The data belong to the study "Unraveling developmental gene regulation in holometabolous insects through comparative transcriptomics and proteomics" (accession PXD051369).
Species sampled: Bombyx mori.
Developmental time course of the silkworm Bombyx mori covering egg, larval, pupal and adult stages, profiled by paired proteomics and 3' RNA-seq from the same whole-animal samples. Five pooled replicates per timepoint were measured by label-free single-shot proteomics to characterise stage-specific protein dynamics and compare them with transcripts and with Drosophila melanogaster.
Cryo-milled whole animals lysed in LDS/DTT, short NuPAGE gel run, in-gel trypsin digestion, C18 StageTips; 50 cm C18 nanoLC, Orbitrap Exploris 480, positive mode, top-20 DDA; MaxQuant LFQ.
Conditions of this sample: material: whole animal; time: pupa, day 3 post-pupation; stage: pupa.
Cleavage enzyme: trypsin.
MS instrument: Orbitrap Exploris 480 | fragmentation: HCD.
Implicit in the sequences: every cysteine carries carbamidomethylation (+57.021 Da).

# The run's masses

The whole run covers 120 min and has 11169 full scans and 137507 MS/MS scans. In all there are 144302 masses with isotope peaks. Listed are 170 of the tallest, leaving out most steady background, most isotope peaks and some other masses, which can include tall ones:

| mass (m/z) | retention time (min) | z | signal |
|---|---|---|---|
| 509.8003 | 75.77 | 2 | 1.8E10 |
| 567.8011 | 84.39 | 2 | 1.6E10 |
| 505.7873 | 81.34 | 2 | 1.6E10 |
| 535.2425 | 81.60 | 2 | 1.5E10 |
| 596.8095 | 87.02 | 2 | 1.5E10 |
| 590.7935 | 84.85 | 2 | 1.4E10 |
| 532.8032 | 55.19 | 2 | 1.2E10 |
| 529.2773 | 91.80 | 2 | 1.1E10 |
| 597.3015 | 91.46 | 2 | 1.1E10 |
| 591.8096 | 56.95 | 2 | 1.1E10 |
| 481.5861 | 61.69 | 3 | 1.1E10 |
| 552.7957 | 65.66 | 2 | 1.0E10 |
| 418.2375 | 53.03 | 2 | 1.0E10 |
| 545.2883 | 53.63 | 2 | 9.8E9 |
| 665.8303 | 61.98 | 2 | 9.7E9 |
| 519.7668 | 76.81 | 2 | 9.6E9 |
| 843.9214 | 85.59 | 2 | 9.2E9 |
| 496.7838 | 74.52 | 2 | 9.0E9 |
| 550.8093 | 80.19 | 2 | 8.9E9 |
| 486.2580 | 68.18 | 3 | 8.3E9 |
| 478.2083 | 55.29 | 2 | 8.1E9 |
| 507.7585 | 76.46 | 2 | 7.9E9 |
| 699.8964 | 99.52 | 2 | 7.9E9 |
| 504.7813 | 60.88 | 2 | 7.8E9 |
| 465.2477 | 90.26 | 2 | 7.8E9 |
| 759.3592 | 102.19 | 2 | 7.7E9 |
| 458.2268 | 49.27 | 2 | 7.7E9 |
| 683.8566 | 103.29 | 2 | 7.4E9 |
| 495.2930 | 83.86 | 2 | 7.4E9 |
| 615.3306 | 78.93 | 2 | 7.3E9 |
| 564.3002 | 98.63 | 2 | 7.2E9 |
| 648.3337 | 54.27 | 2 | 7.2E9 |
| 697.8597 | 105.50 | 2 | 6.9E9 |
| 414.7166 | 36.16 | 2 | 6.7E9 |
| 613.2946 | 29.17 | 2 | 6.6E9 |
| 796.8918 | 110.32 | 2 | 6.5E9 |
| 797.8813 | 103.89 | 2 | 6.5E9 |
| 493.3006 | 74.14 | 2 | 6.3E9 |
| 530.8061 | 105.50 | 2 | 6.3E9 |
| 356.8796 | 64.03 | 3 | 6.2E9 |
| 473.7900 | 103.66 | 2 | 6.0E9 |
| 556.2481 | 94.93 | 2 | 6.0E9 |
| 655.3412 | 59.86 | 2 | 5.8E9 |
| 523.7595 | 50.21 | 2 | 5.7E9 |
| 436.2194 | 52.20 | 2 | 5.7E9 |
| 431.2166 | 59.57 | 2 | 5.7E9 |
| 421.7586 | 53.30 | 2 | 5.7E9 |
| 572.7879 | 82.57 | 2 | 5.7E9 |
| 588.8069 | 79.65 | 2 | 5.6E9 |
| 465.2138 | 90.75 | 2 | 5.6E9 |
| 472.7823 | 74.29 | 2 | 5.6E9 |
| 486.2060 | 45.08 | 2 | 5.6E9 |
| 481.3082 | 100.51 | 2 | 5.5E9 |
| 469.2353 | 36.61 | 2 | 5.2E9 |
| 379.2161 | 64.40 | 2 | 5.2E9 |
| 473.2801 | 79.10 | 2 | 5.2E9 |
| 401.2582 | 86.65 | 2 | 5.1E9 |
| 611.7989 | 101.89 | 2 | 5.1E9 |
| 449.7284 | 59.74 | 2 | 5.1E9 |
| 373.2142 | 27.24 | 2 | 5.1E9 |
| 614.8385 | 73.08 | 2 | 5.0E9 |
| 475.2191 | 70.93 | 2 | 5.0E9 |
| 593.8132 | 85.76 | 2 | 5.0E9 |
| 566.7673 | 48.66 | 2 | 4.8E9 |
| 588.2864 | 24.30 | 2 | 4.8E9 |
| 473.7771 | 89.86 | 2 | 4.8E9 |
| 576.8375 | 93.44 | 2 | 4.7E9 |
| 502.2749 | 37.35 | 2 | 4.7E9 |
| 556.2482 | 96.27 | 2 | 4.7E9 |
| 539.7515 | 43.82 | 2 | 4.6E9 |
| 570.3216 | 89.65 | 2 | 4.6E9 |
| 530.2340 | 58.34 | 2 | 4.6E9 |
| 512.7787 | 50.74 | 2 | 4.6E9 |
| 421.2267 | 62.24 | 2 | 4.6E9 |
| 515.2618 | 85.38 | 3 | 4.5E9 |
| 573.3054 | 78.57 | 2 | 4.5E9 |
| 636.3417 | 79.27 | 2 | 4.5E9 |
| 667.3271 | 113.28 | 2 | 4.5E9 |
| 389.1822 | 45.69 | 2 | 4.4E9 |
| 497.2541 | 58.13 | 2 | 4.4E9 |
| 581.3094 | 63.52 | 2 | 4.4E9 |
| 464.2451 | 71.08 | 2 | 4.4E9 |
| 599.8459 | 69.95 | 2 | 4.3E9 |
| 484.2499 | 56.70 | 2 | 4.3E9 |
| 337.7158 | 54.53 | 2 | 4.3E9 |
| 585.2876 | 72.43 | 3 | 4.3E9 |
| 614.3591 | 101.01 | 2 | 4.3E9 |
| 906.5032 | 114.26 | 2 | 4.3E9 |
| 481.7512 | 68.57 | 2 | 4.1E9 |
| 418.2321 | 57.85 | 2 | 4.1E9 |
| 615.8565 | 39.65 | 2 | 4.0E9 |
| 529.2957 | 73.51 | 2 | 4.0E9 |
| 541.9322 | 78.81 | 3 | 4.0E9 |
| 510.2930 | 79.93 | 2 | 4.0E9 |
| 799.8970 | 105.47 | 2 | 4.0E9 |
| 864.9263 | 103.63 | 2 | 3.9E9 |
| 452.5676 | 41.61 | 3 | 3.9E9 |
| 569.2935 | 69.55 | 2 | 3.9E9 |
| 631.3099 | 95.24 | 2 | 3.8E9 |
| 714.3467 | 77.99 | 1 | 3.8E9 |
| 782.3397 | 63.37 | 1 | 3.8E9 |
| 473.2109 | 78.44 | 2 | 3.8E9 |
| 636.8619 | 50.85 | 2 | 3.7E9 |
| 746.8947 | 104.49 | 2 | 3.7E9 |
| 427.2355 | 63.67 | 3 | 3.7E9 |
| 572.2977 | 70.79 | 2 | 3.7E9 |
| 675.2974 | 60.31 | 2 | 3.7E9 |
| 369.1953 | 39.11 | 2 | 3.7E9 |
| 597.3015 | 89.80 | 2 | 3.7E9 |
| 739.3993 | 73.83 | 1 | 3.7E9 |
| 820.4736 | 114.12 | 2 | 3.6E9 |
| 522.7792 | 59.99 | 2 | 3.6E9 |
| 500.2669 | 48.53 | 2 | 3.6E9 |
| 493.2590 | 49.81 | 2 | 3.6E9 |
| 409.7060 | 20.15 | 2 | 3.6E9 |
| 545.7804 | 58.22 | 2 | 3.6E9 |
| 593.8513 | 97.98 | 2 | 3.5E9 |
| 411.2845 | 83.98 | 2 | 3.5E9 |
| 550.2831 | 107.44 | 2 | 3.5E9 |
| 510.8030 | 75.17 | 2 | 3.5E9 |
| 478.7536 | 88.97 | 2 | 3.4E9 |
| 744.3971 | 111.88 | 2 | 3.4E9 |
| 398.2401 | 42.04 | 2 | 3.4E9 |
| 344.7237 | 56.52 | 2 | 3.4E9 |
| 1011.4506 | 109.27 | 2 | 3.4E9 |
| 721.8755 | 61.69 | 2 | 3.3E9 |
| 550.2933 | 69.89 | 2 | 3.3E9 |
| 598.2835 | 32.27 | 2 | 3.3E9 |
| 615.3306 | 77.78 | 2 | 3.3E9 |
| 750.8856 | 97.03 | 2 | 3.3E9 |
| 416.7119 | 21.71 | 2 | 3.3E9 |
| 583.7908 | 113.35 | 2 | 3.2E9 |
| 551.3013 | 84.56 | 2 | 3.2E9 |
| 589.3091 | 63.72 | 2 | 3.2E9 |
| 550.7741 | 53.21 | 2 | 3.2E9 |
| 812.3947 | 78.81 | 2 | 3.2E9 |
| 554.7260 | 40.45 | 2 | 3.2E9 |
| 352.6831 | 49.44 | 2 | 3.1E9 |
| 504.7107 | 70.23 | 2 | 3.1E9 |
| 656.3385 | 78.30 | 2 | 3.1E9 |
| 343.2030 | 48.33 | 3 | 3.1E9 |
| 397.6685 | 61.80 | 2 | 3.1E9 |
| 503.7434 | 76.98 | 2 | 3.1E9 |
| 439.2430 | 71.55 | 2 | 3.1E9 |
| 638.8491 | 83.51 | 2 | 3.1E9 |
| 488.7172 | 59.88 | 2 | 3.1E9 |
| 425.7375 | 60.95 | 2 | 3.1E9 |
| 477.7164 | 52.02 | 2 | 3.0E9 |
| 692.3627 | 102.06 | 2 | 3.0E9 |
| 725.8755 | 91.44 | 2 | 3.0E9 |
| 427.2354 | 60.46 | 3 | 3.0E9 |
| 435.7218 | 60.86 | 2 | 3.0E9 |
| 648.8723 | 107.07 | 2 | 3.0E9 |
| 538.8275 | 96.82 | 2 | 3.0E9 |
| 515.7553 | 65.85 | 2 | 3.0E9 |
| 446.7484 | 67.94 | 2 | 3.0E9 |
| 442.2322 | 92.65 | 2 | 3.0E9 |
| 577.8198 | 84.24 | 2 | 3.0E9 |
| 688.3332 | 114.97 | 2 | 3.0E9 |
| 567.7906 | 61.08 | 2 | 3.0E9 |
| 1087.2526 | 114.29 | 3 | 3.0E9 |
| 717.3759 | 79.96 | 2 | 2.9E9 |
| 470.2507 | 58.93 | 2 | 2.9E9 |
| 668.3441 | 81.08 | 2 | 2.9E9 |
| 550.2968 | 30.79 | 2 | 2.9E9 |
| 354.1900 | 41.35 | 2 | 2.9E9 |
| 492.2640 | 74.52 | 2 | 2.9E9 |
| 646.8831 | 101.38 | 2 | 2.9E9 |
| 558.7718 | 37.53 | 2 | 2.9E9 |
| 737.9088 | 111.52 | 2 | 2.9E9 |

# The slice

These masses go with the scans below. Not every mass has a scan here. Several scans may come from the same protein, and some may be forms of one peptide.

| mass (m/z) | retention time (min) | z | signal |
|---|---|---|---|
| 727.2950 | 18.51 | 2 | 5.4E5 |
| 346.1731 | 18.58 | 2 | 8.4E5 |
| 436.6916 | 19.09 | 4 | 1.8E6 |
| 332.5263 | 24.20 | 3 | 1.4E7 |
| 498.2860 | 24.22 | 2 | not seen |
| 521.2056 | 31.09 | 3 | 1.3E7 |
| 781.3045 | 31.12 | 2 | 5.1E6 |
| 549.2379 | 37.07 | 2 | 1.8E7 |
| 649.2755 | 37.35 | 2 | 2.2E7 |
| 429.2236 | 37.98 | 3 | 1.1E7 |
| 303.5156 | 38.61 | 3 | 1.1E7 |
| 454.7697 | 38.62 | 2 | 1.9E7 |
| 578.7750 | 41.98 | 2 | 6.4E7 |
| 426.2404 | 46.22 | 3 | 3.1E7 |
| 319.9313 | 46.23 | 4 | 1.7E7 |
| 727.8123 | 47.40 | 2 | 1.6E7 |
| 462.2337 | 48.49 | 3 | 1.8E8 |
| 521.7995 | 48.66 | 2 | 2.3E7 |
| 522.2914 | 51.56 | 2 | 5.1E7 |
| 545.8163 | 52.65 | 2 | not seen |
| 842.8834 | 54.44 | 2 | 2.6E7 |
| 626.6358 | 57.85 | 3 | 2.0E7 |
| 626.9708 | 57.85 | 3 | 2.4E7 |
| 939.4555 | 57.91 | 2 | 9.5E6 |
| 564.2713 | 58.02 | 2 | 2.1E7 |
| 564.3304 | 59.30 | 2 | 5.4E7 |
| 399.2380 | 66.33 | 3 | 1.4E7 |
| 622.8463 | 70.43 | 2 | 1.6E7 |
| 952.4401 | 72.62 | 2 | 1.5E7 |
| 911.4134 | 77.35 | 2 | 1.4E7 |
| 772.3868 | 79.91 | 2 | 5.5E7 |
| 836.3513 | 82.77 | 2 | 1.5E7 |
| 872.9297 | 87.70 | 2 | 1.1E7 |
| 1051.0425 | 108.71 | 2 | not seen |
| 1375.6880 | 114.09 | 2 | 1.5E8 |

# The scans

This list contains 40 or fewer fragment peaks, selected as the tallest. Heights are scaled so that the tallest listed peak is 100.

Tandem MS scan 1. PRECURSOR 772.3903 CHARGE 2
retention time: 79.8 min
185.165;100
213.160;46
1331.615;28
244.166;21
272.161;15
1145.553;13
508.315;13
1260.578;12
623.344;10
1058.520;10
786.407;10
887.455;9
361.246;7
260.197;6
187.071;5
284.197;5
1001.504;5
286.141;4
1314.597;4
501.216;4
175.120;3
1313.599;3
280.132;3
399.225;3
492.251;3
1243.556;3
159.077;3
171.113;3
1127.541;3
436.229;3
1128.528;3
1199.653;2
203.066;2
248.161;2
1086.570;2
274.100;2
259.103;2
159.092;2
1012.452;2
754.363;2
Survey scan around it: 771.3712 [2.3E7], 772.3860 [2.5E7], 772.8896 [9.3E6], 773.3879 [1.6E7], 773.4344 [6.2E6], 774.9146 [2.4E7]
First choice: LVADSGNTYDFTLK
Estimated probability: 99%
Source protein: TSP C-terminal domain-containing protein (A0A8R2R0G2)
Marked peaks: {"a2": 185.165, "b2": 213.160, "y12": 1331.615, "y10": 1145.553, "y4": 508.315, "y11": 1260.578, "y5": 623.344, "y9": 1058.520, "y6": 786.407, "y7": 887.455, "y3": 361.246, "y2": 260.197, "internal AD": 187.071, "b3": 284.197, "y8": 1001.504, "internal VAD": 286.141, "y12-NH3": 1314.597, "y12-H2O": 1313.599, "b4": 399.225, "y8-H2O++": 492.251, "y11-NH3": 1243.556, "internal AD-CO": 159.077, "internal VA": 171.113, "y10-H2O": 1127.541, "y10-NH3": 1128.528, "internal DS": 203.066, "internal SGN": 259.103}

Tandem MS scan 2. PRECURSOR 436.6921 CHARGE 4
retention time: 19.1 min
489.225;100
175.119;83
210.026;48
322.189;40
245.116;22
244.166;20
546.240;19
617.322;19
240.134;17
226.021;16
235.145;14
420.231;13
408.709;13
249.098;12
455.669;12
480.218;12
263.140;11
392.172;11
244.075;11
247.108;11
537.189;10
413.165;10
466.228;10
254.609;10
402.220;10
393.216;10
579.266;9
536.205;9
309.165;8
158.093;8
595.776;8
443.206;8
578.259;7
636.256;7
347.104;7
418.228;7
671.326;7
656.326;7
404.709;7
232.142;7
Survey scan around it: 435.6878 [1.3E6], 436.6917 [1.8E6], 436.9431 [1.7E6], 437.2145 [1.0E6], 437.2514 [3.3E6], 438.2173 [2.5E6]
First choice: QCQHVCDAQKPCGR
Estimated probability: 99%
Source protein: TSP C-terminal domain-containing protein (A0A8R2R0G2)
Marked peaks: {"y4": 489.225, "y1": 175.119, "y4++": 245.116, "y9++": 546.240, "y5": 617.322, "y7++": 408.709, "b7-H2O++": 455.669, "y3": 392.172, "b4-NH3": 537.189, "y8++": 466.228, "b4-H2O": 536.205, "y5++": 309.165, "y1-NH3": 158.093, "y10++": 595.776, "y11+++": 443.206, "b5-NH3": 636.256, "internal CDA": 347.104, "y2": 232.142}

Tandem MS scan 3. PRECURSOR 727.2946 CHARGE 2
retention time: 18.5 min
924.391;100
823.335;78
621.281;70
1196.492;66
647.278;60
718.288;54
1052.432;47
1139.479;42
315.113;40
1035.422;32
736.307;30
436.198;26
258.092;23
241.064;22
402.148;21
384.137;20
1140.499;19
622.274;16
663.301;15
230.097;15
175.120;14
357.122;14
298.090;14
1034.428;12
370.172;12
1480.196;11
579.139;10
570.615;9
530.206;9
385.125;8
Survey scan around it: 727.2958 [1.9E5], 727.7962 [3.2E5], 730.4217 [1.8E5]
First choice: CPGSQTSDGQTCR
Estimated probability: 99%
Source protein: TSP C-terminal domain-containing protein (A0A8R2R0G2)
Marked peaks: {"y8": 924.391, "y7": 823.335, "y5": 621.281, "y11": 1196.492, "y12++": 647.278, "b7": 718.288, "y9": 1052.432, "y10": 1139.479, "b3": 315.113, "y9-NH3": 1035.422, "y6": 736.307, "y3": 436.198, "b2": 258.092, "b4": 402.148, "b4-H2O": 384.137, "a2": 230.097, "y1": 175.120, "y9-H2O": 1034.428, "internal PGSQ": 370.172, "b5": 530.206}

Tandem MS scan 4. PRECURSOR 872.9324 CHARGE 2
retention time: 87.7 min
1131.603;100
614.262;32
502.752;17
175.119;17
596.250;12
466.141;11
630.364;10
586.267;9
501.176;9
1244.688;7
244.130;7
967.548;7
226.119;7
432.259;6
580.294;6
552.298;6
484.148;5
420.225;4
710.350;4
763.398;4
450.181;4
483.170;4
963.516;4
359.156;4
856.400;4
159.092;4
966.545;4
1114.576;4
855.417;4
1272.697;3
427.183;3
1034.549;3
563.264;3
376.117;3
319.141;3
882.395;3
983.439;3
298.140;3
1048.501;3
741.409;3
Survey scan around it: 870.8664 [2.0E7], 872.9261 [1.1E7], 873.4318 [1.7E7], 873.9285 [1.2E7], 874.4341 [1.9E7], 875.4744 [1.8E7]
First choice: CN[Ammonia-loss]DKIPASIASEISTR
Estimated probability: 40%
Other contenders: other - 60%
Source protein: TSP C-terminal domain-containing protein (A0A8R2R0G2), if the peptide is right
Marked peaks: {"y11": 1131.603, "b5": 614.262, "y1": 175.119, "b5-H2O": 596.250, "a5": 586.267, "b4": 501.176, "y12": 1244.688, "internal DK": 244.130, "b4-NH3": 484.148, "y7": 763.398, "b4-H2O": 483.170, "y9": 963.516, "y11-NH3": 1114.576, "y10": 1034.549}

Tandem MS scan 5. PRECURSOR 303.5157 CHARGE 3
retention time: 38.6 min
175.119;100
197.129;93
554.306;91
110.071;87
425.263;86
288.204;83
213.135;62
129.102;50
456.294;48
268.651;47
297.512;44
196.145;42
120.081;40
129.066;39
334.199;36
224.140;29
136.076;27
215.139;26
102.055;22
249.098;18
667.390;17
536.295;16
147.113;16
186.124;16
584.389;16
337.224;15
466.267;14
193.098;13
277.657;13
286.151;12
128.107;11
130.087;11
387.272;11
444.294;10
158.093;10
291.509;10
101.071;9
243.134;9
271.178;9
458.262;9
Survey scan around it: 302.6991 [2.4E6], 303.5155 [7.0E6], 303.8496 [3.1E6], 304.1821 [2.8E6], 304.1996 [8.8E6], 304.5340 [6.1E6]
First choice: QIIEHLR
Estimated probability: 99%
Source protein: TSP C-terminal domain-containing protein (A0A8R2R0G2)
Marked peaks: {"y1": 175.119, "y4": 554.306, "imm H": 110.071, "y3": 425.263, "y2": 288.204, "y3++": 213.135, "y4-H2O++": 268.651, "precursor-H2O+++": 297.512, "y5++": 334.199, "b2-H2O": 224.140, "internal IE-CO": 215.139, "imm E": 102.055, "y5": 667.390, "y4-H2O": 536.295, "b3-H2O": 337.224, "b4-H2O": 466.267, "y4++": 277.657, "y1-NH3": 158.093, "a1": 101.071, "internal IE": 243.134, "y2-NH3": 271.178}

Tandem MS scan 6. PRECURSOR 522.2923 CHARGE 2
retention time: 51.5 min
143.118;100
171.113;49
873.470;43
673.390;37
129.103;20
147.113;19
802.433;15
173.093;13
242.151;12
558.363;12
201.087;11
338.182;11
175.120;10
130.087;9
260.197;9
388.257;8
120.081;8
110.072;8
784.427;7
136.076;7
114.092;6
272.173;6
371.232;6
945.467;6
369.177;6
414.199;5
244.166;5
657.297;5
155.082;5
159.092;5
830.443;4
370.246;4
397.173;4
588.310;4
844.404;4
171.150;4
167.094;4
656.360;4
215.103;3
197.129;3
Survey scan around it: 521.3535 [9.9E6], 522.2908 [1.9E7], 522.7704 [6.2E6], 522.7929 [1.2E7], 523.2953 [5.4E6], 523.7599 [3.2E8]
First choice: AVAEN[Deamidated]GIQLK
Estimated probability: 99%
Source protein: TSP C-terminal domain-containing protein (A0A8R2R0G2)
Marked peaks: {"a2": 143.118, "b2": 171.113, "y8": 873.470, "y6": 673.390, "y1-H2O": 129.103, "y1": 147.113, "y7": 802.433, "internal AE-CO": 173.093, "b3": 242.151, "y5": 558.363, "internal AE": 201.087, "y1-NH3": 130.087, "y2": 260.197, "y3": 388.257, "y7-H2O": 784.427, "y3-NH3": 371.232, "internal N[Deamidated]GIQ": 414.199, "y3-H2O": 370.246, "y6-NH3": 656.360}

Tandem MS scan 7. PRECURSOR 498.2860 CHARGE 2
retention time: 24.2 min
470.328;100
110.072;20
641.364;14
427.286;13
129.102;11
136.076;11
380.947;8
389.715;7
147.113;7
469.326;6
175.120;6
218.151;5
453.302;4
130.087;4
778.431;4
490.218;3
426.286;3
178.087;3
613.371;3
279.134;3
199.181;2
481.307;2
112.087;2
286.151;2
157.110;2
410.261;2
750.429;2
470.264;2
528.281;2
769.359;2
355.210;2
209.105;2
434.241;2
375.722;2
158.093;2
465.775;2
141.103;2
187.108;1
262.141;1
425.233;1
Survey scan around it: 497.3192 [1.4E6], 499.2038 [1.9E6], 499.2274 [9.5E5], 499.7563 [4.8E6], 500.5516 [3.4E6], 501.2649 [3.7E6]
First choice: REELLHAK
Estimated probability: 99%
Source protein: TSP C-terminal domain-containing protein (A0A8R2R0G2)
Marked peaks: {"imm H": 110.072, "b5": 641.364, "y1-H2O": 129.102, "b6++": 389.715, "y1": 147.113, "y2": 218.151, "y1-NH3": 130.087, "a5": 613.371, "imm R-NH3": 112.087, "b2": 286.151, "b4": 528.281, "y3": 355.210, "b7++": 425.233}

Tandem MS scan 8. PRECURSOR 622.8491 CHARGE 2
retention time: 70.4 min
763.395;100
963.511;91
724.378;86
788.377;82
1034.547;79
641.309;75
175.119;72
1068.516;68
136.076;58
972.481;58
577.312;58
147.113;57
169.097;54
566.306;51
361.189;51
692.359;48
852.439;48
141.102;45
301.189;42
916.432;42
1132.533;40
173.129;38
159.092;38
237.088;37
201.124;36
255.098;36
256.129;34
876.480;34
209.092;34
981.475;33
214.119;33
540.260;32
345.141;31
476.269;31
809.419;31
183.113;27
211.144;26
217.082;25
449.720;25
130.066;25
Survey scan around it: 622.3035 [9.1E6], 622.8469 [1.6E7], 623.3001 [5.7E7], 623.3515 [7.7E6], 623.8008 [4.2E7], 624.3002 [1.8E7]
First choice: IPASIASEISTR
Estimated probability: 99%
Source protein: TSP C-terminal domain-containing protein (A0A8R2R0G2)
Marked peaks: {"y7": 763.395, "y9": 963.511, "y10": 1034.547, "y1": 175.119, "y11++": 566.306, "y6": 692.359, "internal PAS": 256.129, "y8": 876.480, "b2": 211.144}

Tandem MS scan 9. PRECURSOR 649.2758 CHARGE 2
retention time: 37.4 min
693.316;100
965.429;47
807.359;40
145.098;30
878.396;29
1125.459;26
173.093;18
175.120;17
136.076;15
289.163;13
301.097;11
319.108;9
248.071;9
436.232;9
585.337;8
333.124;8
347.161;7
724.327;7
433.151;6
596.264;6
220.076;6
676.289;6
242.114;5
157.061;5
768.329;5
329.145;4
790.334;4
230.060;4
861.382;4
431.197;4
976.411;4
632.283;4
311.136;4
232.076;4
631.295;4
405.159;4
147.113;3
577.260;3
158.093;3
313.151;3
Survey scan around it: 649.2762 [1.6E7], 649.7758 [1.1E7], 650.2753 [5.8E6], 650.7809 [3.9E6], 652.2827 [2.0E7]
First choice: TACSANPCFGGR
Estimated probability: 99%
Source protein: TSP C-terminal domain-containing protein (A0A8R2R0G2)
Marked peaks: {"y6": 693.316, "y9": 965.429, "y7": 807.359, "a2": 145.098, "y8": 878.396, "y10": 1125.459, "b2": 173.093, "y1": 175.120, "y3": 289.163, "internal ACS-H2O": 301.097, "internal ACS": 319.108, "internal CS": 248.071, "y4": 436.232, "b3": 333.124, "y6++": 347.161, "internal CSAN": 433.151, "y5": 596.264, "internal CS-CO": 220.076, "y6-NH3": 676.289, "y7-NH3": 790.334, "internal CS-H2O": 230.060, "internal AC": 232.076, "internal PCF": 405.159, "y1-NH3": 158.093}

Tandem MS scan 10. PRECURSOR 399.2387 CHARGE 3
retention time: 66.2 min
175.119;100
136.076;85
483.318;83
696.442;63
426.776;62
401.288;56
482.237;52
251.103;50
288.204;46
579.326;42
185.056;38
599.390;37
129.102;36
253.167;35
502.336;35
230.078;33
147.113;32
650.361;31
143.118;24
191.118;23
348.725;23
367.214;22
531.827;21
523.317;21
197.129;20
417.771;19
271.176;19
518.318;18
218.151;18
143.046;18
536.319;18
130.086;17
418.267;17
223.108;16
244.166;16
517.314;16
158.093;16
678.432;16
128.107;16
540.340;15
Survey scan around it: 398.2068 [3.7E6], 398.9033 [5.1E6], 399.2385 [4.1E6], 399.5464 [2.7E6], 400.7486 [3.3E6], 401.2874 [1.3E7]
First choice: DNIRPPTLLR at M+1
Estimated probability: 99%
Source protein: TSP C-terminal domain-containing protein (A0A8R2R0G2)
Marked peaks: {"y1": 175.119, "y8++": 483.318, "y6": 696.442, "y7++": 426.776, "y3": 401.288, "b4-NH3": 482.237, "y2": 288.204, "y5": 599.390, "y4": 502.336, "b2": 230.078, "y6++": 348.725, "y9-NH3++": 531.827, "y7-H2O++": 417.771, "y2-NH3": 271.176, "y1-NH3": 158.093, "y6-H2O": 678.432, "y9++": 540.340}

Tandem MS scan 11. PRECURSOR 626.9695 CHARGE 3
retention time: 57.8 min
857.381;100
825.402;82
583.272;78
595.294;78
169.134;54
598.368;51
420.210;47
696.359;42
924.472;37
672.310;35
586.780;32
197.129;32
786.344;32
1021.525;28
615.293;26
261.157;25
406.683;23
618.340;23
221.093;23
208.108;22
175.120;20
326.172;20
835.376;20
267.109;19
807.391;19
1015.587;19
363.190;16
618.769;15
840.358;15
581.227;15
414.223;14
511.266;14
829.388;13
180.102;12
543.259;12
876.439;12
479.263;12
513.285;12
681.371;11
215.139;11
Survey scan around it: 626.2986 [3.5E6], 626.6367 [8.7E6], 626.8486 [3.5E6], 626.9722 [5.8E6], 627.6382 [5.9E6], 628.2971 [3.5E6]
First choice: LYHEENAPVEIYGSEK at M+1
Estimated probability: 99%
Source protein: TSP C-terminal domain-containing protein (A0A8R2R0G2)
Marked peaks: {"b7": 857.381, "y7": 825.402, "y5": 583.272, "y11-NH3++": 595.294, "internal PV-CO": 169.134, "y4": 420.210, "y6": 696.359, "y8": 924.472, "internal PV": 197.129, "b6": 786.344, "y9": 1021.525, "internal YG": 221.093, "internal PVE": 326.172, "internal HE": 267.109, "y7-H2O": 807.391, "y3": 363.190, "b7-NH3": 840.358, "y9++": 511.266, "a7": 829.388, "b4": 543.259}

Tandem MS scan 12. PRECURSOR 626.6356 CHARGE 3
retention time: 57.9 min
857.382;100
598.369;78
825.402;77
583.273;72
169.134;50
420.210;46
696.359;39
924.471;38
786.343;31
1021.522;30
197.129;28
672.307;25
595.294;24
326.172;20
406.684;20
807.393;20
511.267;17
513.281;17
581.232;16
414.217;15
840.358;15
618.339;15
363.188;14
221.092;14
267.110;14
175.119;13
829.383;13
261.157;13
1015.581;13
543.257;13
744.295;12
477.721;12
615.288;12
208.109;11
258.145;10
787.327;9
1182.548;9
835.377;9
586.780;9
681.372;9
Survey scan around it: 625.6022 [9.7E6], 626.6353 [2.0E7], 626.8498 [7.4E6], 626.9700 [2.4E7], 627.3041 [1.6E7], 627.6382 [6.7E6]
First choice: LYHEENAPVEIYGSEK
Estimated probability: 99%
Source protein: TSP C-terminal domain-containing protein (A0A8R2R0G2)
Marked peaks: {"b7": 857.382, "y7": 825.402, "y5": 583.273, "internal PV-CO": 169.134, "y4": 420.210, "y6": 696.359, "y8": 924.471, "b6": 786.343, "y9": 1021.522, "internal PV": 197.129, "b5": 672.307, "y11-NH3++": 595.294, "internal PVE": 326.172, "y7-H2O": 807.393, "y9++": 511.267, "b3": 414.217, "b7-NH3": 840.358, "y3": 363.188, "internal YG": 221.092, "internal HE": 267.110, "a7": 829.383, "b4": 543.257, "b8++": 477.721, "y2-H2O": 258.145, "b10": 1182.548}

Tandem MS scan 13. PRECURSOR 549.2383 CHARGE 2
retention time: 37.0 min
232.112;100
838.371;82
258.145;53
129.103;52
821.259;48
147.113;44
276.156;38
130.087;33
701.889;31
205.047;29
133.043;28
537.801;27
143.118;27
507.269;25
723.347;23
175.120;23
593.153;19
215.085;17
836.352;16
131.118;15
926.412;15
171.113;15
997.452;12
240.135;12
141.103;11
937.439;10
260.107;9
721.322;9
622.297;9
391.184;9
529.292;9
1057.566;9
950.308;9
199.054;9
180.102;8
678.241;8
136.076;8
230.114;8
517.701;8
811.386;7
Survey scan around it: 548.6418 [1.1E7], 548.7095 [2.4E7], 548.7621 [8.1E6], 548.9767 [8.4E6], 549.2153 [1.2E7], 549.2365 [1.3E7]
First choice: CVDTDQGFR
Estimated probability: 99%
Source protein: TSP C-terminal domain-containing protein (A0A8R2R0G2)
Marked peaks: {"a2": 232.112, "y7": 838.371, "a1": 133.043, "y4": 507.269, "y6": 723.347, "y1": 175.120, "y8": 937.439, "b2": 260.107, "y5": 622.297}

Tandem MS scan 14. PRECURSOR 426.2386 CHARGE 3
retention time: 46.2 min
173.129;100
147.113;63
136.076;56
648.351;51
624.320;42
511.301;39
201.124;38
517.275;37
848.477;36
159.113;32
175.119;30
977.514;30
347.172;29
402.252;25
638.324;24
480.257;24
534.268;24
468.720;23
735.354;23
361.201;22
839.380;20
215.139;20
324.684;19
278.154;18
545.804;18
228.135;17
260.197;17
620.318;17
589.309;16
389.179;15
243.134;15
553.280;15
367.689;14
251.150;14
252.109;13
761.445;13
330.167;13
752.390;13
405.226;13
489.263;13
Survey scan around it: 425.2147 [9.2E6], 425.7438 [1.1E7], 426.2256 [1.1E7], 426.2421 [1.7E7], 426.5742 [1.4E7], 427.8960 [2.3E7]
First choice: VSLESLHGGHLK
Estimated probability: 99%
Source protein: TSP C-terminal domain-containing protein (A0A8R2R0G2)
Marked peaks: {"y1": 147.113, "y6": 648.351, "y5": 511.301, "y8": 848.477, "a2": 159.113, "y9": 977.514, "y9-H2O++": 480.257, "y6++": 324.684, "y10++": 545.804, "y2": 260.197, "internal HGG": 252.109, "y7": 761.445, "internal SLE": 330.167, "y9++": 489.263}

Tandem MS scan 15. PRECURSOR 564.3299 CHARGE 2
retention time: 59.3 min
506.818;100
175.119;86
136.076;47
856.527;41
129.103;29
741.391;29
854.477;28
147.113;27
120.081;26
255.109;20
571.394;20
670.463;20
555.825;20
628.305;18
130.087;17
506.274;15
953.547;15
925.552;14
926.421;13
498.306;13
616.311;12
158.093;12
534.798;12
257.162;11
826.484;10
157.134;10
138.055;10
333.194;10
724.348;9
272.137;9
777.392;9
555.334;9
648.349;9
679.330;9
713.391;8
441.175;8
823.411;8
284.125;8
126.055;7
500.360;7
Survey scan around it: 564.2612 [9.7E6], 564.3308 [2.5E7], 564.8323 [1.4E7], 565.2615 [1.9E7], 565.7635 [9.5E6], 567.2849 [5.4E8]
First choice: DRGEVAILVR
Estimated probability: 99%
Source protein: TSP C-terminal domain-containing protein (A0A8R2R0G2)
Marked peaks: {"y9++": 506.818, "y1": 175.119, "y8": 856.527, "b7": 741.391, "b8": 854.477, "b2-NH3": 255.109, "y5": 571.394, "y6": 670.463, "b6": 628.305, "b9": 953.547, "a9": 925.552, "y9-NH3++": 498.306, "y1-NH3": 158.093, "y2-NH3": 257.162, "a8": 826.484, "b2": 272.137, "b4-NH3": 441.175, "y4": 500.360}

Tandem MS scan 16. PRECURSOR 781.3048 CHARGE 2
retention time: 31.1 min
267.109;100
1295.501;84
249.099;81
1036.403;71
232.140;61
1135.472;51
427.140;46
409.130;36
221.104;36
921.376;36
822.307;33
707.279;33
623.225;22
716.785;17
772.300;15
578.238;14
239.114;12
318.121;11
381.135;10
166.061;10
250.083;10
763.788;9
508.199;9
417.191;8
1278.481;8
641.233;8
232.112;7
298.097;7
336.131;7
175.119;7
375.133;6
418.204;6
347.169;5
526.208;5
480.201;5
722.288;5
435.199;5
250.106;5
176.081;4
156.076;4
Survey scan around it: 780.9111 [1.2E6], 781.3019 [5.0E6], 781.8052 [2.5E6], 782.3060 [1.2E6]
First choice: EHCVDVDECADGR
Estimated probability: 99%
Source protein: TSP C-terminal domain-containing protein (A0A8R2R0G2)
Marked peaks: {"b2": 267.109, "y11": 1295.501, "b2-H2O": 249.099, "y9": 1036.403, "y2": 232.140, "y10": 1135.472, "b3": 427.140, "b3-H2O": 409.130, "y8": 921.376, "y7": 822.307, "y6": 707.279, "b5-H2O": 623.225, "y12++": 716.785, "precursor-H2O++": 772.300, "y5": 578.238, "a2": 239.114, "b4-H2O": 508.199, "y11-NH3": 1278.481, "b5": 641.233, "internal HC": 298.097, "y1": 175.119, "internal CVD": 375.133, "y4": 418.204, "y3": 347.169, "b4": 526.208, "b6-H2O": 722.288}

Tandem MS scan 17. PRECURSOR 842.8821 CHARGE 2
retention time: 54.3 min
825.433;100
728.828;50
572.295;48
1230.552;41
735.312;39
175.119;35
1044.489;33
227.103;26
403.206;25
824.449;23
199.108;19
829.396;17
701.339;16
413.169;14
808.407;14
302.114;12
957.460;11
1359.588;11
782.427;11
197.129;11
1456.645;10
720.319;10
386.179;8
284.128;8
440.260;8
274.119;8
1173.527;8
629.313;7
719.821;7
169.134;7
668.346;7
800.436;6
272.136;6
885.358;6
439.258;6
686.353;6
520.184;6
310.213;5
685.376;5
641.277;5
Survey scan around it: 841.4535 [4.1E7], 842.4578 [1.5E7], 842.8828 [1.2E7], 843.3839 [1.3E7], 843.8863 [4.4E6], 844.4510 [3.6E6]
First choice: LDPEGESQQEPNWR
Estimated probability: 99%
Source protein: TSP C-terminal domain-containing protein (A0A8R2R0G2)
Marked peaks: {"y12++": 728.828, "y4": 572.295, "y10": 1230.552, "y1": 175.119, "y8": 1044.489, "internal PE": 227.103, "internal PE-CO": 199.108, "y6": 829.396, "y5": 701.339, "internal PEGE": 413.169, "y7": 957.460, "y11": 1359.588, "y12": 1456.645, "y12-NH3++": 720.319, "y9": 1173.527, "y12-H2O++": 719.821, "b6": 641.277}

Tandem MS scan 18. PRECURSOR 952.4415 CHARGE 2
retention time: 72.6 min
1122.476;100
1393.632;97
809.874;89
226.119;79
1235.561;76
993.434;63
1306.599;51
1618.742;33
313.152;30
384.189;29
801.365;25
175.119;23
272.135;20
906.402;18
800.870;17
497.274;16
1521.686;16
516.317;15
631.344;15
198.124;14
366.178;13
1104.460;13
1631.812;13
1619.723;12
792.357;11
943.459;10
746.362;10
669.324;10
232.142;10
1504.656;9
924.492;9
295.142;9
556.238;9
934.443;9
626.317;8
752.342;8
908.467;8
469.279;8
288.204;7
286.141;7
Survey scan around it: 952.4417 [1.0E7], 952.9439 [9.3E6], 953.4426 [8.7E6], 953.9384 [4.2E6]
First choice: GDIPQSAIESCDDEVIR
Estimated probability: 99%
Source protein: TSP C-terminal domain-containing protein (A0A8R2R0G2)
Marked peaks: {"y9": 1122.476, "y12": 1393.632, "y14++": 809.874, "internal PQ": 226.119, "y10": 1235.561, "y8": 993.434, "y11": 1306.599, "y14": 1618.742, "internal PQS": 313.152, "internal PQSA": 384.189, "y14-NH3++": 801.365, "y1": 175.119, "y7": 906.402, "y14-H2O++": 800.870, "internal PQSAI": 497.274, "y13": 1521.686, "y4": 516.317, "y5": 631.344, "internal PQ-CO": 198.124, "y9-H2O": 1104.460, "b7": 669.324, "y13-NH3": 1504.656, "internal PQS-H2O": 295.142, "internal PQSAIE": 626.317, "y13-H2O++": 752.342, "y2": 288.204, "b3": 286.141}

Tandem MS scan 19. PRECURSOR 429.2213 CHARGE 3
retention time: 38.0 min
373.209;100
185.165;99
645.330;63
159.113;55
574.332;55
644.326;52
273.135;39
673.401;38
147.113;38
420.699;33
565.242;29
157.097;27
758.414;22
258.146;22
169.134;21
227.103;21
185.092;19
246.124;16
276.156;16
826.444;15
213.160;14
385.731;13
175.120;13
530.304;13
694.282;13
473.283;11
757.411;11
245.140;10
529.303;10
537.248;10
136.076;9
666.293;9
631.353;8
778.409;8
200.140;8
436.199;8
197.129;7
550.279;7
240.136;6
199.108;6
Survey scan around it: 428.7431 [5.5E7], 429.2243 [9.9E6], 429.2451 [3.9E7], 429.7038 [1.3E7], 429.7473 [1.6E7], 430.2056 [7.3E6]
First choice: SVSWGLKDHEK
Estimated probability: 99%
Source protein: TSP C-terminal domain-containing protein (A0A8R2R0G2)
Marked peaks: {"a2": 159.113, "y1": 147.113, "b7": 758.414, "y2-H2O": 258.146, "y2": 276.156, "y7": 826.444, "y9++": 550.279}

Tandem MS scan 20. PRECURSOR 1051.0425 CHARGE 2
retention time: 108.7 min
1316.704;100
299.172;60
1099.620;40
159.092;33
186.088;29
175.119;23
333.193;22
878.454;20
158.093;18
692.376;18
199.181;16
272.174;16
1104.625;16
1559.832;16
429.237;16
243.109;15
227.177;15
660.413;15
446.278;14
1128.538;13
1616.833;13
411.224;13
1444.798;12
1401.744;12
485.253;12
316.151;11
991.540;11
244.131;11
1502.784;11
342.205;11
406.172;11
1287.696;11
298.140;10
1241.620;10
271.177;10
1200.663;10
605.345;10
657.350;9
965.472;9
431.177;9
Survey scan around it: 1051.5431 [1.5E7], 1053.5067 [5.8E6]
First choice: NALWNTNSTPDQVTLLWK
Estimated probability: 99%
Source protein: TSP C-terminal domain-containing protein (A0A8R2R0G2)
Marked peaks: {"b3": 299.172, "y9": 1099.620, "imm W": 159.092, "b2": 186.088, "y2": 333.193, "a2": 158.093, "y12-H2O++": 692.376, "internal LL-CO": 199.181, "internal LL": 227.177, "y5": 660.413, "y3": 446.278, "y14": 1616.833, "y12": 1401.744, "b4": 485.253, "y13": 1502.784, "y11": 1287.696, "a3": 271.177, "y10": 1200.663}

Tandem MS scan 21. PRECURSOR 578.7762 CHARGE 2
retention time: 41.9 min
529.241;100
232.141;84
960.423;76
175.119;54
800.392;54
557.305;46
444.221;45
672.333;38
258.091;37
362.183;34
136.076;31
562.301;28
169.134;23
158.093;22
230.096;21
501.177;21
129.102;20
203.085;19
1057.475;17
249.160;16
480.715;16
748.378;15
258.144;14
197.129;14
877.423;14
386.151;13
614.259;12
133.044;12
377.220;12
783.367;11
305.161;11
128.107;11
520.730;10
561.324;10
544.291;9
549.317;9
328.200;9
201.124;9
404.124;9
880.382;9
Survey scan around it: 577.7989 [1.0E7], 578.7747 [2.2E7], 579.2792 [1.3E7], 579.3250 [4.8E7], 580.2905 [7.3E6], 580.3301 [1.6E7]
First choice: VPCQDLPDGR
Estimated probability: 99%
Source protein: TSP C-terminal domain-containing protein (A0A8R2R0G2)
Marked peaks: {"y9++": 529.241, "y2": 232.141, "y8": 960.423, "y1": 175.119, "y7": 800.392, "y5": 557.305, "y4": 444.221, "y6": 672.333, "internal PC": 258.091, "a2": 169.134, "y1-NH3": 158.093, "internal PC-CO": 230.096, "internal PCQD": 501.177, "y9": 1057.475, "y8++": 480.715, "b2": 197.129, "internal PCQ": 386.151, "internal PCQDL": 614.259, "imm C(cam)": 133.044, "y7-NH3": 783.367, "y9-NH3++": 520.730, "internal CQD": 404.124}

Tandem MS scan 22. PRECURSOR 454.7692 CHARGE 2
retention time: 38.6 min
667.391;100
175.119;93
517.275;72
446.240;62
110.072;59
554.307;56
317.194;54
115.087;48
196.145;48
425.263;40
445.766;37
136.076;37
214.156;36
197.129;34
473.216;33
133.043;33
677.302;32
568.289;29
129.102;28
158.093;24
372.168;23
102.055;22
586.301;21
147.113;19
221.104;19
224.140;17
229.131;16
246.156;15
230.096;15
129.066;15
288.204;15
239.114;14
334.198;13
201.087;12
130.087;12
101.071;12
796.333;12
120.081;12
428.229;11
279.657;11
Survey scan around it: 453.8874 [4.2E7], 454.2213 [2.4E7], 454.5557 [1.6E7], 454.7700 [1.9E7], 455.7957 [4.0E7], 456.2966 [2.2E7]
The same neutral mass as scan 5, at another charge and at about the same time. Shared peaks include that scan's y1, y2, y3, y4, y5 and y5++.
First choice: QIIEHLR
Estimated probability: 98%
Source protein: TSP C-terminal domain-containing protein (A0A8R2R0G2)
Marked peaks: {"y5": 667.391, "y1": 175.119, "imm H": 110.072, "y4": 554.307, "y3": 425.263, "precursor-H2O++": 445.766, "a2": 214.156, "y1-NH3": 158.093, "imm E": 102.055, "b2-H2O": 224.140, "y2": 288.204, "y5++": 334.198, "a1": 101.071}
Further peaks fit a co-eluting peptide: AYHTIPCAEAAR (3+), giving y2 246.156, y3 317.194, b3 372.168, y4 446.240, b4 473.216, y5 517.275, b5 586.301, y6 677.302

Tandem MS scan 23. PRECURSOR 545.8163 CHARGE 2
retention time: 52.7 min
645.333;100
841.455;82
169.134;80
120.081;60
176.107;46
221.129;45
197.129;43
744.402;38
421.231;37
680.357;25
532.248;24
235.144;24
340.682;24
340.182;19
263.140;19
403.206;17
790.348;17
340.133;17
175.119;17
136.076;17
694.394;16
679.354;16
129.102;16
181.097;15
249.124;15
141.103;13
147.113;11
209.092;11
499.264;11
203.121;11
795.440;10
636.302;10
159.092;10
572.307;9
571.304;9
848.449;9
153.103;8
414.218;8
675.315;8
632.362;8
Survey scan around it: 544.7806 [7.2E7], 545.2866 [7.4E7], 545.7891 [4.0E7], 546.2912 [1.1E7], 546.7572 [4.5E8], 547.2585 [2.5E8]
First choice: VPVTPPPVER
Estimated probability: 65%
Other contenders: other - 35%
Source protein: TSP C-terminal domain-containing protein (A0A8R2R0G2), if the peptide is right
Marked peaks: {"a2": 169.134, "b2": 197.129, "y1": 175.119, "y6": 694.394, "y7": 795.440}
Further peaks fit a co-eluting peptide: FTPVLENNR (2+), giving b2 249.124, y3 403.206, y4 532.248, y5 645.333, y6 744.402, y7 841.455

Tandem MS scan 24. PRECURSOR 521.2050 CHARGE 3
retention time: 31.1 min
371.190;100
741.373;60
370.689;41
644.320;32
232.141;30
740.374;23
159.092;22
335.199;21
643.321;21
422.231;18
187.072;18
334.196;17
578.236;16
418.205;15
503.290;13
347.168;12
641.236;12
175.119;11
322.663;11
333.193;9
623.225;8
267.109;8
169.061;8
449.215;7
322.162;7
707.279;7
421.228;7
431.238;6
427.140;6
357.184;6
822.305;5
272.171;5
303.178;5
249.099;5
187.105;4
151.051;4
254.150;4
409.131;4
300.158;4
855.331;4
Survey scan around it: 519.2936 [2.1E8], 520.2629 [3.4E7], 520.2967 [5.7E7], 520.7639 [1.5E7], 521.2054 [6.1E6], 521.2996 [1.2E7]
Same neutral mass as scan 16, at another charge and at about the same time. The peaks in common include scan 16's b5, y1, y2, y3, y4, y5, y6 and y7.
First choice: EHCVDVDECADGR
Estimated probability: 99%
Source protein: TSP C-terminal domain-containing protein (A0A8R2R0G2)
Marked peaks: {"y2": 232.141, "y5": 578.236, "y4": 418.205, "y3": 347.168, "b5": 641.236, "y1": 175.119, "b5-H2O": 623.225, "b2": 267.109, "y6": 707.279, "b3": 427.140, "y7": 822.305, "b2-H2O": 249.099, "b3-H2O": 409.131, "b7": 855.331}
Further peaks fit a co-eluting peptide: EGIPPDQQR (2+), giving b2 187.072, b3 300.158, y2 303.178, y3 431.238, y5 643.321, y6 740.374

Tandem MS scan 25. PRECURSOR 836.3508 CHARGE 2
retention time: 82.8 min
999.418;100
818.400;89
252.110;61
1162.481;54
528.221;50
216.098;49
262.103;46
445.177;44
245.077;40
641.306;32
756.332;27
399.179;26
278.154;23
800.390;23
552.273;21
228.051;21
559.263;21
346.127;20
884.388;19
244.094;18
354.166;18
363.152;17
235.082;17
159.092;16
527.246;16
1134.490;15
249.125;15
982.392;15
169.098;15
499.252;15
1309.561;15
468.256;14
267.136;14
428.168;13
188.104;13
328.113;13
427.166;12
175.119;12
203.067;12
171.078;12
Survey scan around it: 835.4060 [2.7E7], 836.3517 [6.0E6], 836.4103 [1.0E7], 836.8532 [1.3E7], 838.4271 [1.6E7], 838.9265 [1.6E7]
First choice: NHFEIDQDYFTNE
Estimated probability: 99%
Source protein: TSP C-terminal domain-containing protein (A0A8R2R0G2)
Marked peaks: {"b8": 999.418, "b2": 252.110, "b9": 1162.481, "b4": 528.221, "internal TN": 216.098, "y2": 262.103, "y2-NH3": 245.077, "b5": 641.306, "b6": 756.332, "b3": 399.179, "y3-NH3": 346.127, "b7": 884.388, "y2-H2O": 244.094, "y3": 363.152, "b2-NH3": 235.082, "a9": 1134.490, "internal FT": 249.125, "b8-NH3": 982.392, "b10": 1309.561, "internal TN-CO": 188.104}

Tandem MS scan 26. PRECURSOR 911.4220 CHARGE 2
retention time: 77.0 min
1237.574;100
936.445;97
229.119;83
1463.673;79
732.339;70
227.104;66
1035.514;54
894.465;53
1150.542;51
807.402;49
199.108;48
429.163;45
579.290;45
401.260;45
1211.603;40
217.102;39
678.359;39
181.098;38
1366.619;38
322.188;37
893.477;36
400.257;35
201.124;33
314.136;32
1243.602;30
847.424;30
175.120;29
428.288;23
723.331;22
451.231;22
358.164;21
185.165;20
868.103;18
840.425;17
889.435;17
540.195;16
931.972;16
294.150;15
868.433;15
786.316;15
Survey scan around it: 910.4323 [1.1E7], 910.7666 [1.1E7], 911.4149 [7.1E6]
First choice: LDEPESDVEEVQEFR at M+1
Estimated probability: 90%
Source protein: TSP C-terminal domain-containing protein (A0A8R2R0G2)
Marked peaks: {"y10": 1237.574, "y7": 936.445, "b2": 229.119, "y12": 1463.673, "y12++": 732.339, "internal EP": 227.104, "y8": 1035.514, "y9": 1150.542, "y6": 807.402, "internal EP-CO": 199.108, "internal PESD": 429.163, "y4": 579.290, "y5": 678.359, "y11": 1366.619, "y2": 322.188, "a2": 201.124, "internal PES": 314.136, "y1": 175.120, "y12-H2O++": 723.331, "y3": 451.231, "b3": 358.164, "b7": 786.316}

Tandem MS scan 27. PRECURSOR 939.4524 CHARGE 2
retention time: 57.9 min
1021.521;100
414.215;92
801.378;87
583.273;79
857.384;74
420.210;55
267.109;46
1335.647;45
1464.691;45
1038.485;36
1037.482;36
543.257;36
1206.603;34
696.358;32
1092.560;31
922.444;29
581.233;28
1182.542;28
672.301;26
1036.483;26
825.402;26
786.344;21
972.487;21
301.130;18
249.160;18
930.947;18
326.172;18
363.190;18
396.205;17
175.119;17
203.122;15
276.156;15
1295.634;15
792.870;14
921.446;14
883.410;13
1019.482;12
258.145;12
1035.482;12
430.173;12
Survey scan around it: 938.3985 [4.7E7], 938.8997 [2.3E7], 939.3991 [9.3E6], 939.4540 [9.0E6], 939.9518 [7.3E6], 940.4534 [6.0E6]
The same neutral mass as scan 12, in a different charge state and at about the same time. The peaks in common include that scan's b7, b10, y3, y4, y5, y6, y7 and y9.
First choice: LYHEENAPVEIYGSEK
Estimated probability: 99%
Source protein: TSP C-terminal domain-containing protein (A0A8R2R0G2)
Marked peaks: {"y9": 1021.521, "b3": 414.215, "y14++": 801.378, "y5": 583.273, "b7": 857.384, "y4": 420.210, "internal HE": 267.109, "y12": 1335.647, "y13": 1464.691, "b4": 543.257, "y11": 1206.603, "y6": 696.358, "y10": 1092.560, "b10": 1182.542, "b5": 672.301, "b9-NH3": 1036.483, "y7": 825.402, "b6": 786.344, "internal YH": 301.130, "a2": 249.160, "precursor-NH3++": 930.947, "internal PVE": 326.172, "y3": 363.190, "b3-H2O": 396.205, "y2": 276.156, "b11": 1295.634, "b14-H2O++": 792.870, "y2-H2O": 258.145, "internal YHE": 430.173}

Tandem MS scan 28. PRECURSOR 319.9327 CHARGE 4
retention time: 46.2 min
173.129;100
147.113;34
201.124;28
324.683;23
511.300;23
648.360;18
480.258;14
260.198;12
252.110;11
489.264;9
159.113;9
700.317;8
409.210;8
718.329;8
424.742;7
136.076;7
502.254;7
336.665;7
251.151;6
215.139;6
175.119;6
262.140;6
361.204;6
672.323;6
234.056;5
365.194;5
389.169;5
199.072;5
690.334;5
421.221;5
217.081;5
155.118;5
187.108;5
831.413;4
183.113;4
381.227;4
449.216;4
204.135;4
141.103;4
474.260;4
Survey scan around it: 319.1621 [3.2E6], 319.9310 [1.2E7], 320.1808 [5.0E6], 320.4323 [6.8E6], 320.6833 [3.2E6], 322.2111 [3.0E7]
Same neutral mass as scan 14, at another charge and at about the same time. Recurring here: scan 14's y1, y2, y5, y6, y6++ and y9++.
First choice: VSLESLHGGHLK
Estimated probability: 99%
Source protein: TSP C-terminal domain-containing protein (A0A8R2R0G2)
Marked peaks: {"y1": 147.113, "y6++": 324.683, "y5": 511.300, "y6": 648.360, "y9-H2O++": 480.258, "y2": 260.198, "internal HGG": 252.110, "y9++": 489.264, "a2": 159.113, "y8++": 424.742, "internal LHGG": 365.194, "internal HGGH": 389.169, "b2": 187.108, "y7++": 381.227}

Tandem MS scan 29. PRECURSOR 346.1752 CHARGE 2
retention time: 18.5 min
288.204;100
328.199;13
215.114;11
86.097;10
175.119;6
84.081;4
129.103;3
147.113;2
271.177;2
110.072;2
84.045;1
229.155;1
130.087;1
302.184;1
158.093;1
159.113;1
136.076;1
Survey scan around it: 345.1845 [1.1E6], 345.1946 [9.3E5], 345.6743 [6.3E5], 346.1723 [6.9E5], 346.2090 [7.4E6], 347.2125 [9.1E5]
First choice: no peptide assigned

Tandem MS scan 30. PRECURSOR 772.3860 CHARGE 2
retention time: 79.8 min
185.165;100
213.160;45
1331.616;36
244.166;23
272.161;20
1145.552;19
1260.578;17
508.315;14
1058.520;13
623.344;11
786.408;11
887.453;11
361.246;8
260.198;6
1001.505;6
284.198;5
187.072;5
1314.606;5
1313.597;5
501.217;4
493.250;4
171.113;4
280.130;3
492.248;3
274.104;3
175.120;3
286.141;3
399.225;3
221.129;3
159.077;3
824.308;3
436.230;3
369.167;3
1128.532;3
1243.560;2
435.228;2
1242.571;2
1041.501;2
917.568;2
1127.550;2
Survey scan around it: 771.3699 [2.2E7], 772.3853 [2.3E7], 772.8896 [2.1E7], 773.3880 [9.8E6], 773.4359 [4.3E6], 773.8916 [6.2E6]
Same precursor as scan 1 and at about the same time. Shared peaks include scan 1's y5, y6, y7, y8, y9, y10, y11 and y12.
First choice: LVADSGNTYDFTLK
Estimated probability: 99%
Source protein: TSP C-terminal domain-containing protein (A0A8R2R0G2)
Marked peaks: {"a2": 185.165, "b2": 213.160, "y12": 1331.616, "y10": 1145.552, "y11": 1260.578, "y4": 508.315, "y9": 1058.520, "y5": 623.344, "y6": 786.408, "y7": 887.453, "y3": 361.246, "y2": 260.198, "y8": 1001.505, "b3": 284.198, "internal AD": 187.072, "y12-H2O 13C": 1314.606, "y12-H2O": 1313.597, "internal VA": 171.113, "y8-H2O++": 492.248, "internal ADS": 274.104, "internal VAD": 286.141, "b4": 399.225, "internal AD-CO": 159.077, "y10-NH3": 1128.532, "y11-NH3": 1243.560, "y7-H2O++": 435.228, "y11-H2O": 1242.571, "y9-NH3": 1041.501, "y10-H2O": 1127.550}

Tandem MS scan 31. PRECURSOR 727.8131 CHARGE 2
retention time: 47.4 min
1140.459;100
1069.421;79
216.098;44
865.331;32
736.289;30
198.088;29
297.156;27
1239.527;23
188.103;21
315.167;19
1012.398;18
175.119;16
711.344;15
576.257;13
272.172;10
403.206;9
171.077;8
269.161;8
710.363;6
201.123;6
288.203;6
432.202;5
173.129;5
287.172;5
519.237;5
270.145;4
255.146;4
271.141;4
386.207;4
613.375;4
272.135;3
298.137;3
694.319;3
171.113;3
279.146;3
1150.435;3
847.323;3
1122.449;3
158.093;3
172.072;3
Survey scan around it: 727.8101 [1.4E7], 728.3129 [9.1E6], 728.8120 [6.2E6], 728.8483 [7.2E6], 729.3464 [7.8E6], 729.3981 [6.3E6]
First choice: NTVAGFECGSCPR
Estimated probability: 99%
Source protein: TSP C-terminal domain-containing protein (A0A8R2R0G2)
Marked peaks: {"y10": 1140.459, "y9": 1069.421, "b2": 216.098, "y7": 865.331, "y6": 736.289, "b2-H2O": 198.088, "b3-H2O": 297.156, "y11": 1239.527, "a2": 188.103, "b3": 315.167, "y8": 1012.398, "y1": 175.119, "y5": 576.257, "y2": 272.172, "internal TV": 201.123, "y3": 432.202, "internal TV-CO": 173.129, "a3": 287.172, "y4": 519.237, "y2-NH3": 255.146, "b4": 386.207, "b3-NH3": 298.137, "internal VA": 171.113, "y7-H2O": 847.323, "y10-H2O": 1122.449, "y1-NH3": 158.093}

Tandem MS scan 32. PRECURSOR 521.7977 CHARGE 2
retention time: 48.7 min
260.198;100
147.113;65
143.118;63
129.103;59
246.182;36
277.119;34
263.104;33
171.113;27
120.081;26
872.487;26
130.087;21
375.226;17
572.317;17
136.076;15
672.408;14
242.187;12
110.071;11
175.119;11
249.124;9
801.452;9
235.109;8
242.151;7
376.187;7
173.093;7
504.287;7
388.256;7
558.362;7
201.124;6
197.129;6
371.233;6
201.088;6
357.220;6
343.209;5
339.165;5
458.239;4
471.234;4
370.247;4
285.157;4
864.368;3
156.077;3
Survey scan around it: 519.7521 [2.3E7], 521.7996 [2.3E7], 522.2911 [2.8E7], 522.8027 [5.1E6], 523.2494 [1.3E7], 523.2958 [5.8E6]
Relative to scan 6, this peptide measures about 0.99 Da lighter. The peaks in common include that scan's b2, b3, y1, y2, y3 and y5. Moved by the same mass: that scan's y6 to 672.408, y7 to 801.452, y8 to 872.487.
First choice: AVAENGIQLK
Estimated probability: 99%
Source protein: TSP C-terminal domain-containing protein (A0A8R2R0G2)
Marked peaks: {"y2": 260.198, "y1": 147.113, "a2": 143.118, "y1-H2O": 129.103, "b2": 171.113, "y8": 872.487, "y1-NH3": 130.087, "y6": 672.408, "y2-H2O": 242.187, "y7": 801.452, "b3": 242.151, "internal AE-CO": 173.093, "y3": 388.256, "y5": 558.362, "y3-NH3": 371.233, "internal AE": 201.088, "y3-H2O": 370.247, "internal NGI": 285.157}

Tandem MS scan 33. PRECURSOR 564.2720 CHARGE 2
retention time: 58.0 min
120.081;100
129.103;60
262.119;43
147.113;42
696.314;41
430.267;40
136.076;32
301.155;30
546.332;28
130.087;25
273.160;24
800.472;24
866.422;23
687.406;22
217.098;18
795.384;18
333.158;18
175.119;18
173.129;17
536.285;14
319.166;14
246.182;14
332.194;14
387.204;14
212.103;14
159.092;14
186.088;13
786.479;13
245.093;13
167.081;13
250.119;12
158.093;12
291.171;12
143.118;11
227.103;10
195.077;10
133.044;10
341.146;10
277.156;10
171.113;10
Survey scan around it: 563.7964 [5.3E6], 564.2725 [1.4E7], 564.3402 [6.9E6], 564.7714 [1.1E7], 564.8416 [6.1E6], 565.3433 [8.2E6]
First choice: FNAVCGFGQK
Estimated probability: 99%
Source protein: TSP C-terminal domain-containing protein (A0A8R2R0G2)
Marked peaks: {"imm F": 120.081, "y1-H2O": 129.103, "b2": 262.119, "y1": 147.113, "y6": 696.314, "y1-NH3": 130.087, "y8": 866.422, "y7": 795.384, "b3": 333.158, "y5": 536.285, "y3": 332.194, "b2-NH3": 245.093, "imm C(cam)": 133.044}

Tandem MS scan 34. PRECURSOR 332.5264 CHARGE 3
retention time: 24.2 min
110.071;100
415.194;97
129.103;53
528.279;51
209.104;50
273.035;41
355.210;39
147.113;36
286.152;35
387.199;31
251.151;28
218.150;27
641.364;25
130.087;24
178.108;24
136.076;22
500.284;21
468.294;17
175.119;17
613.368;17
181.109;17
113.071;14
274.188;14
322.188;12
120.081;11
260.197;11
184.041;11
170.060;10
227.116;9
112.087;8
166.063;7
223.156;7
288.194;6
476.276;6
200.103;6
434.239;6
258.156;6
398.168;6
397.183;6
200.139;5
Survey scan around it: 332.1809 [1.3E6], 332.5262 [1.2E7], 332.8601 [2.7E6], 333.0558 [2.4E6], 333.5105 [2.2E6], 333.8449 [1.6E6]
The same neutral mass as scan 7, in a different charge state and at about the same time. Recurring here: scan 7's b2, b4, b5, y1, y2 and y3.
First choice: REELLHAK
Estimated probability: 99%
Source protein: TSP C-terminal domain-containing protein (A0A8R2R0G2)
Marked peaks: {"imm H": 110.071, "b3": 415.194, "y1-H2O": 129.103, "b4": 528.279, "internal HA": 209.104, "y3": 355.210, "y1": 147.113, "b2": 286.152, "a3": 387.199, "internal LH": 251.151, "y2": 218.150, "b5": 641.364, "y1-NH3": 130.087, "y3++": 178.108, "a4": 500.284, "y4": 468.294, "a5": 613.368, "internal HA-CO": 181.109, "internal LHA": 322.188, "imm R-NH3": 112.087, "internal LH-CO": 223.156, "a2": 258.156, "b3-NH3": 398.168, "b3-H2O": 397.183, "y2-H2O": 200.139}

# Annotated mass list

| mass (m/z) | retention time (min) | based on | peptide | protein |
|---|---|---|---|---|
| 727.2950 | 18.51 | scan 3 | CPGSQTSDGQTCR | TSP C-terminal domain-containing protein (A0A8R2R0G2) |
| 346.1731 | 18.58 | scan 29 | unassigned | - |
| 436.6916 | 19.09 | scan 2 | QCQHVCDAQKPCGR | TSP C-terminal domain-containing protein (A0A8R2R0G2) |
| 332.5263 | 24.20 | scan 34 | REELLHAK | TSP C-terminal domain-containing protein (A0A8R2R0G2) |
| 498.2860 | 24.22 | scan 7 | REELLHAK | TSP C-terminal domain-containing protein (A0A8R2R0G2) |
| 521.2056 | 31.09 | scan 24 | EHCVDVDECADGR | TSP C-terminal domain-containing protein (A0A8R2R0G2) |
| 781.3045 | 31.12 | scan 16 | EHCVDVDECADGR | TSP C-terminal domain-containing protein (A0A8R2R0G2) |
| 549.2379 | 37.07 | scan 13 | CVDTDQGFR | TSP C-terminal domain-containing protein (A0A8R2R0G2) |
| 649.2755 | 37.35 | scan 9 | TACSANPCFGGR | TSP C-terminal domain-containing protein (A0A8R2R0G2) |
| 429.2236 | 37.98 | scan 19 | SVSWGLKDHEK | TSP C-terminal domain-containing protein (A0A8R2R0G2) |
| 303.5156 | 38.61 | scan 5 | QIIEHLR | TSP C-terminal domain-containing protein (A0A8R2R0G2) |
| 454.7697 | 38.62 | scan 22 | QIIEHLR | TSP C-terminal domain-containing protein (A0A8R2R0G2) |
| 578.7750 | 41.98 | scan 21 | VPCQDLPDGR | TSP C-terminal domain-containing protein (A0A8R2R0G2) |
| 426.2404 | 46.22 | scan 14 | VSLESLHGGHLK | TSP C-terminal domain-containing protein (A0A8R2R0G2) |
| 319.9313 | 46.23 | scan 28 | VSLESLHGGHLK | TSP C-terminal domain-containing protein (A0A8R2R0G2) |
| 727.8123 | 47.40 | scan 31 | NTVAGFECGSCPR | TSP C-terminal domain-containing protein (A0A8R2R0G2) |
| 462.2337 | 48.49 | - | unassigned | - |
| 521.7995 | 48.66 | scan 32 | AVAENGIQLK | TSP C-terminal domain-containing protein (A0A8R2R0G2) |
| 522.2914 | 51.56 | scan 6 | AVAEN[Deamidated]GIQLK | TSP C-terminal domain-containing protein (A0A8R2R0G2) |
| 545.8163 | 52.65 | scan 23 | VPVTPPPVER (uncertain) | TSP C-terminal domain-containing protein (A0A8R2R0G2), if the peptide is right |
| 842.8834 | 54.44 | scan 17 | LDPEGESQQEPNWR | TSP C-terminal domain-containing protein (A0A8R2R0G2) |
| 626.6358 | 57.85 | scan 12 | LYHEENAPVEIYGSEK | TSP C-terminal domain-containing protein (A0A8R2R0G2) |
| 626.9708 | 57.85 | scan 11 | LYHEENAPVEIYGSEK at M+1 | TSP C-terminal domain-containing protein (A0A8R2R0G2) |
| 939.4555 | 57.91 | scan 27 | LYHEENAPVEIYGSEK | TSP C-terminal domain-containing protein (A0A8R2R0G2) |
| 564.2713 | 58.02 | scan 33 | FNAVCGFGQK | TSP C-terminal domain-containing protein (A0A8R2R0G2) |
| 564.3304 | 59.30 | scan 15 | DRGEVAILVR | TSP C-terminal domain-containing protein (A0A8R2R0G2) |
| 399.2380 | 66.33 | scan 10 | DNIRPPTLLR at M+1 | TSP C-terminal domain-containing protein (A0A8R2R0G2) |
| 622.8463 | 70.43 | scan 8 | IPASIASEISTR | TSP C-terminal domain-containing protein (A0A8R2R0G2) |
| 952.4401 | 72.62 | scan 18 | GDIPQSAIESCDDEVIR | TSP C-terminal domain-containing protein (A0A8R2R0G2) |
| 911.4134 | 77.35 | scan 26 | LDEPESDVEEVQEFR at M+1 | TSP C-terminal domain-containing protein (A0A8R2R0G2) |
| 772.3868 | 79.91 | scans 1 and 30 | LVADSGNTYDFTLK | TSP C-terminal domain-containing protein (A0A8R2R0G2) |
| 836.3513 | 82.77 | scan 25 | NHFEIDQDYFTNE | TSP C-terminal domain-containing protein (A0A8R2R0G2) |
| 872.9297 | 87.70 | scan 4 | CN[Ammonia-loss]DKIPASIASEISTR (only a guess) | TSP C-terminal domain-containing protein (A0A8R2R0G2), if the peptide is right |
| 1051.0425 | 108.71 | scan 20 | NALWNTNSTPDQVTLLWK | TSP C-terminal domain-containing protein (A0A8R2R0G2) |
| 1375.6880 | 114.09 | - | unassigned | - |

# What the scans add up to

- Scans 1, 2, 3, 5, 6, 7, 8, 9, 10, 11, 12, 13, 14, 15, 16, 17, 18, 19, 20, 21, 22, 24, 25, 26, 27, 28, 30, 31, 32, 33 and 34: 23 peptides of TSP C-terminal domain-containing protein (A0A8R2R0G2). These scans cover residues 42-51, 60-67, 85-107, 150-165, 176-200, 233-249, 256-262, 309-321, 346-354, 358-392, 447-460, 539-551, 602-611, 901-914, 991-1000, 1014-1031, 1067-1080 and 1107-1131 of its 1131 residues. Scans 4 and 23 may belong here too.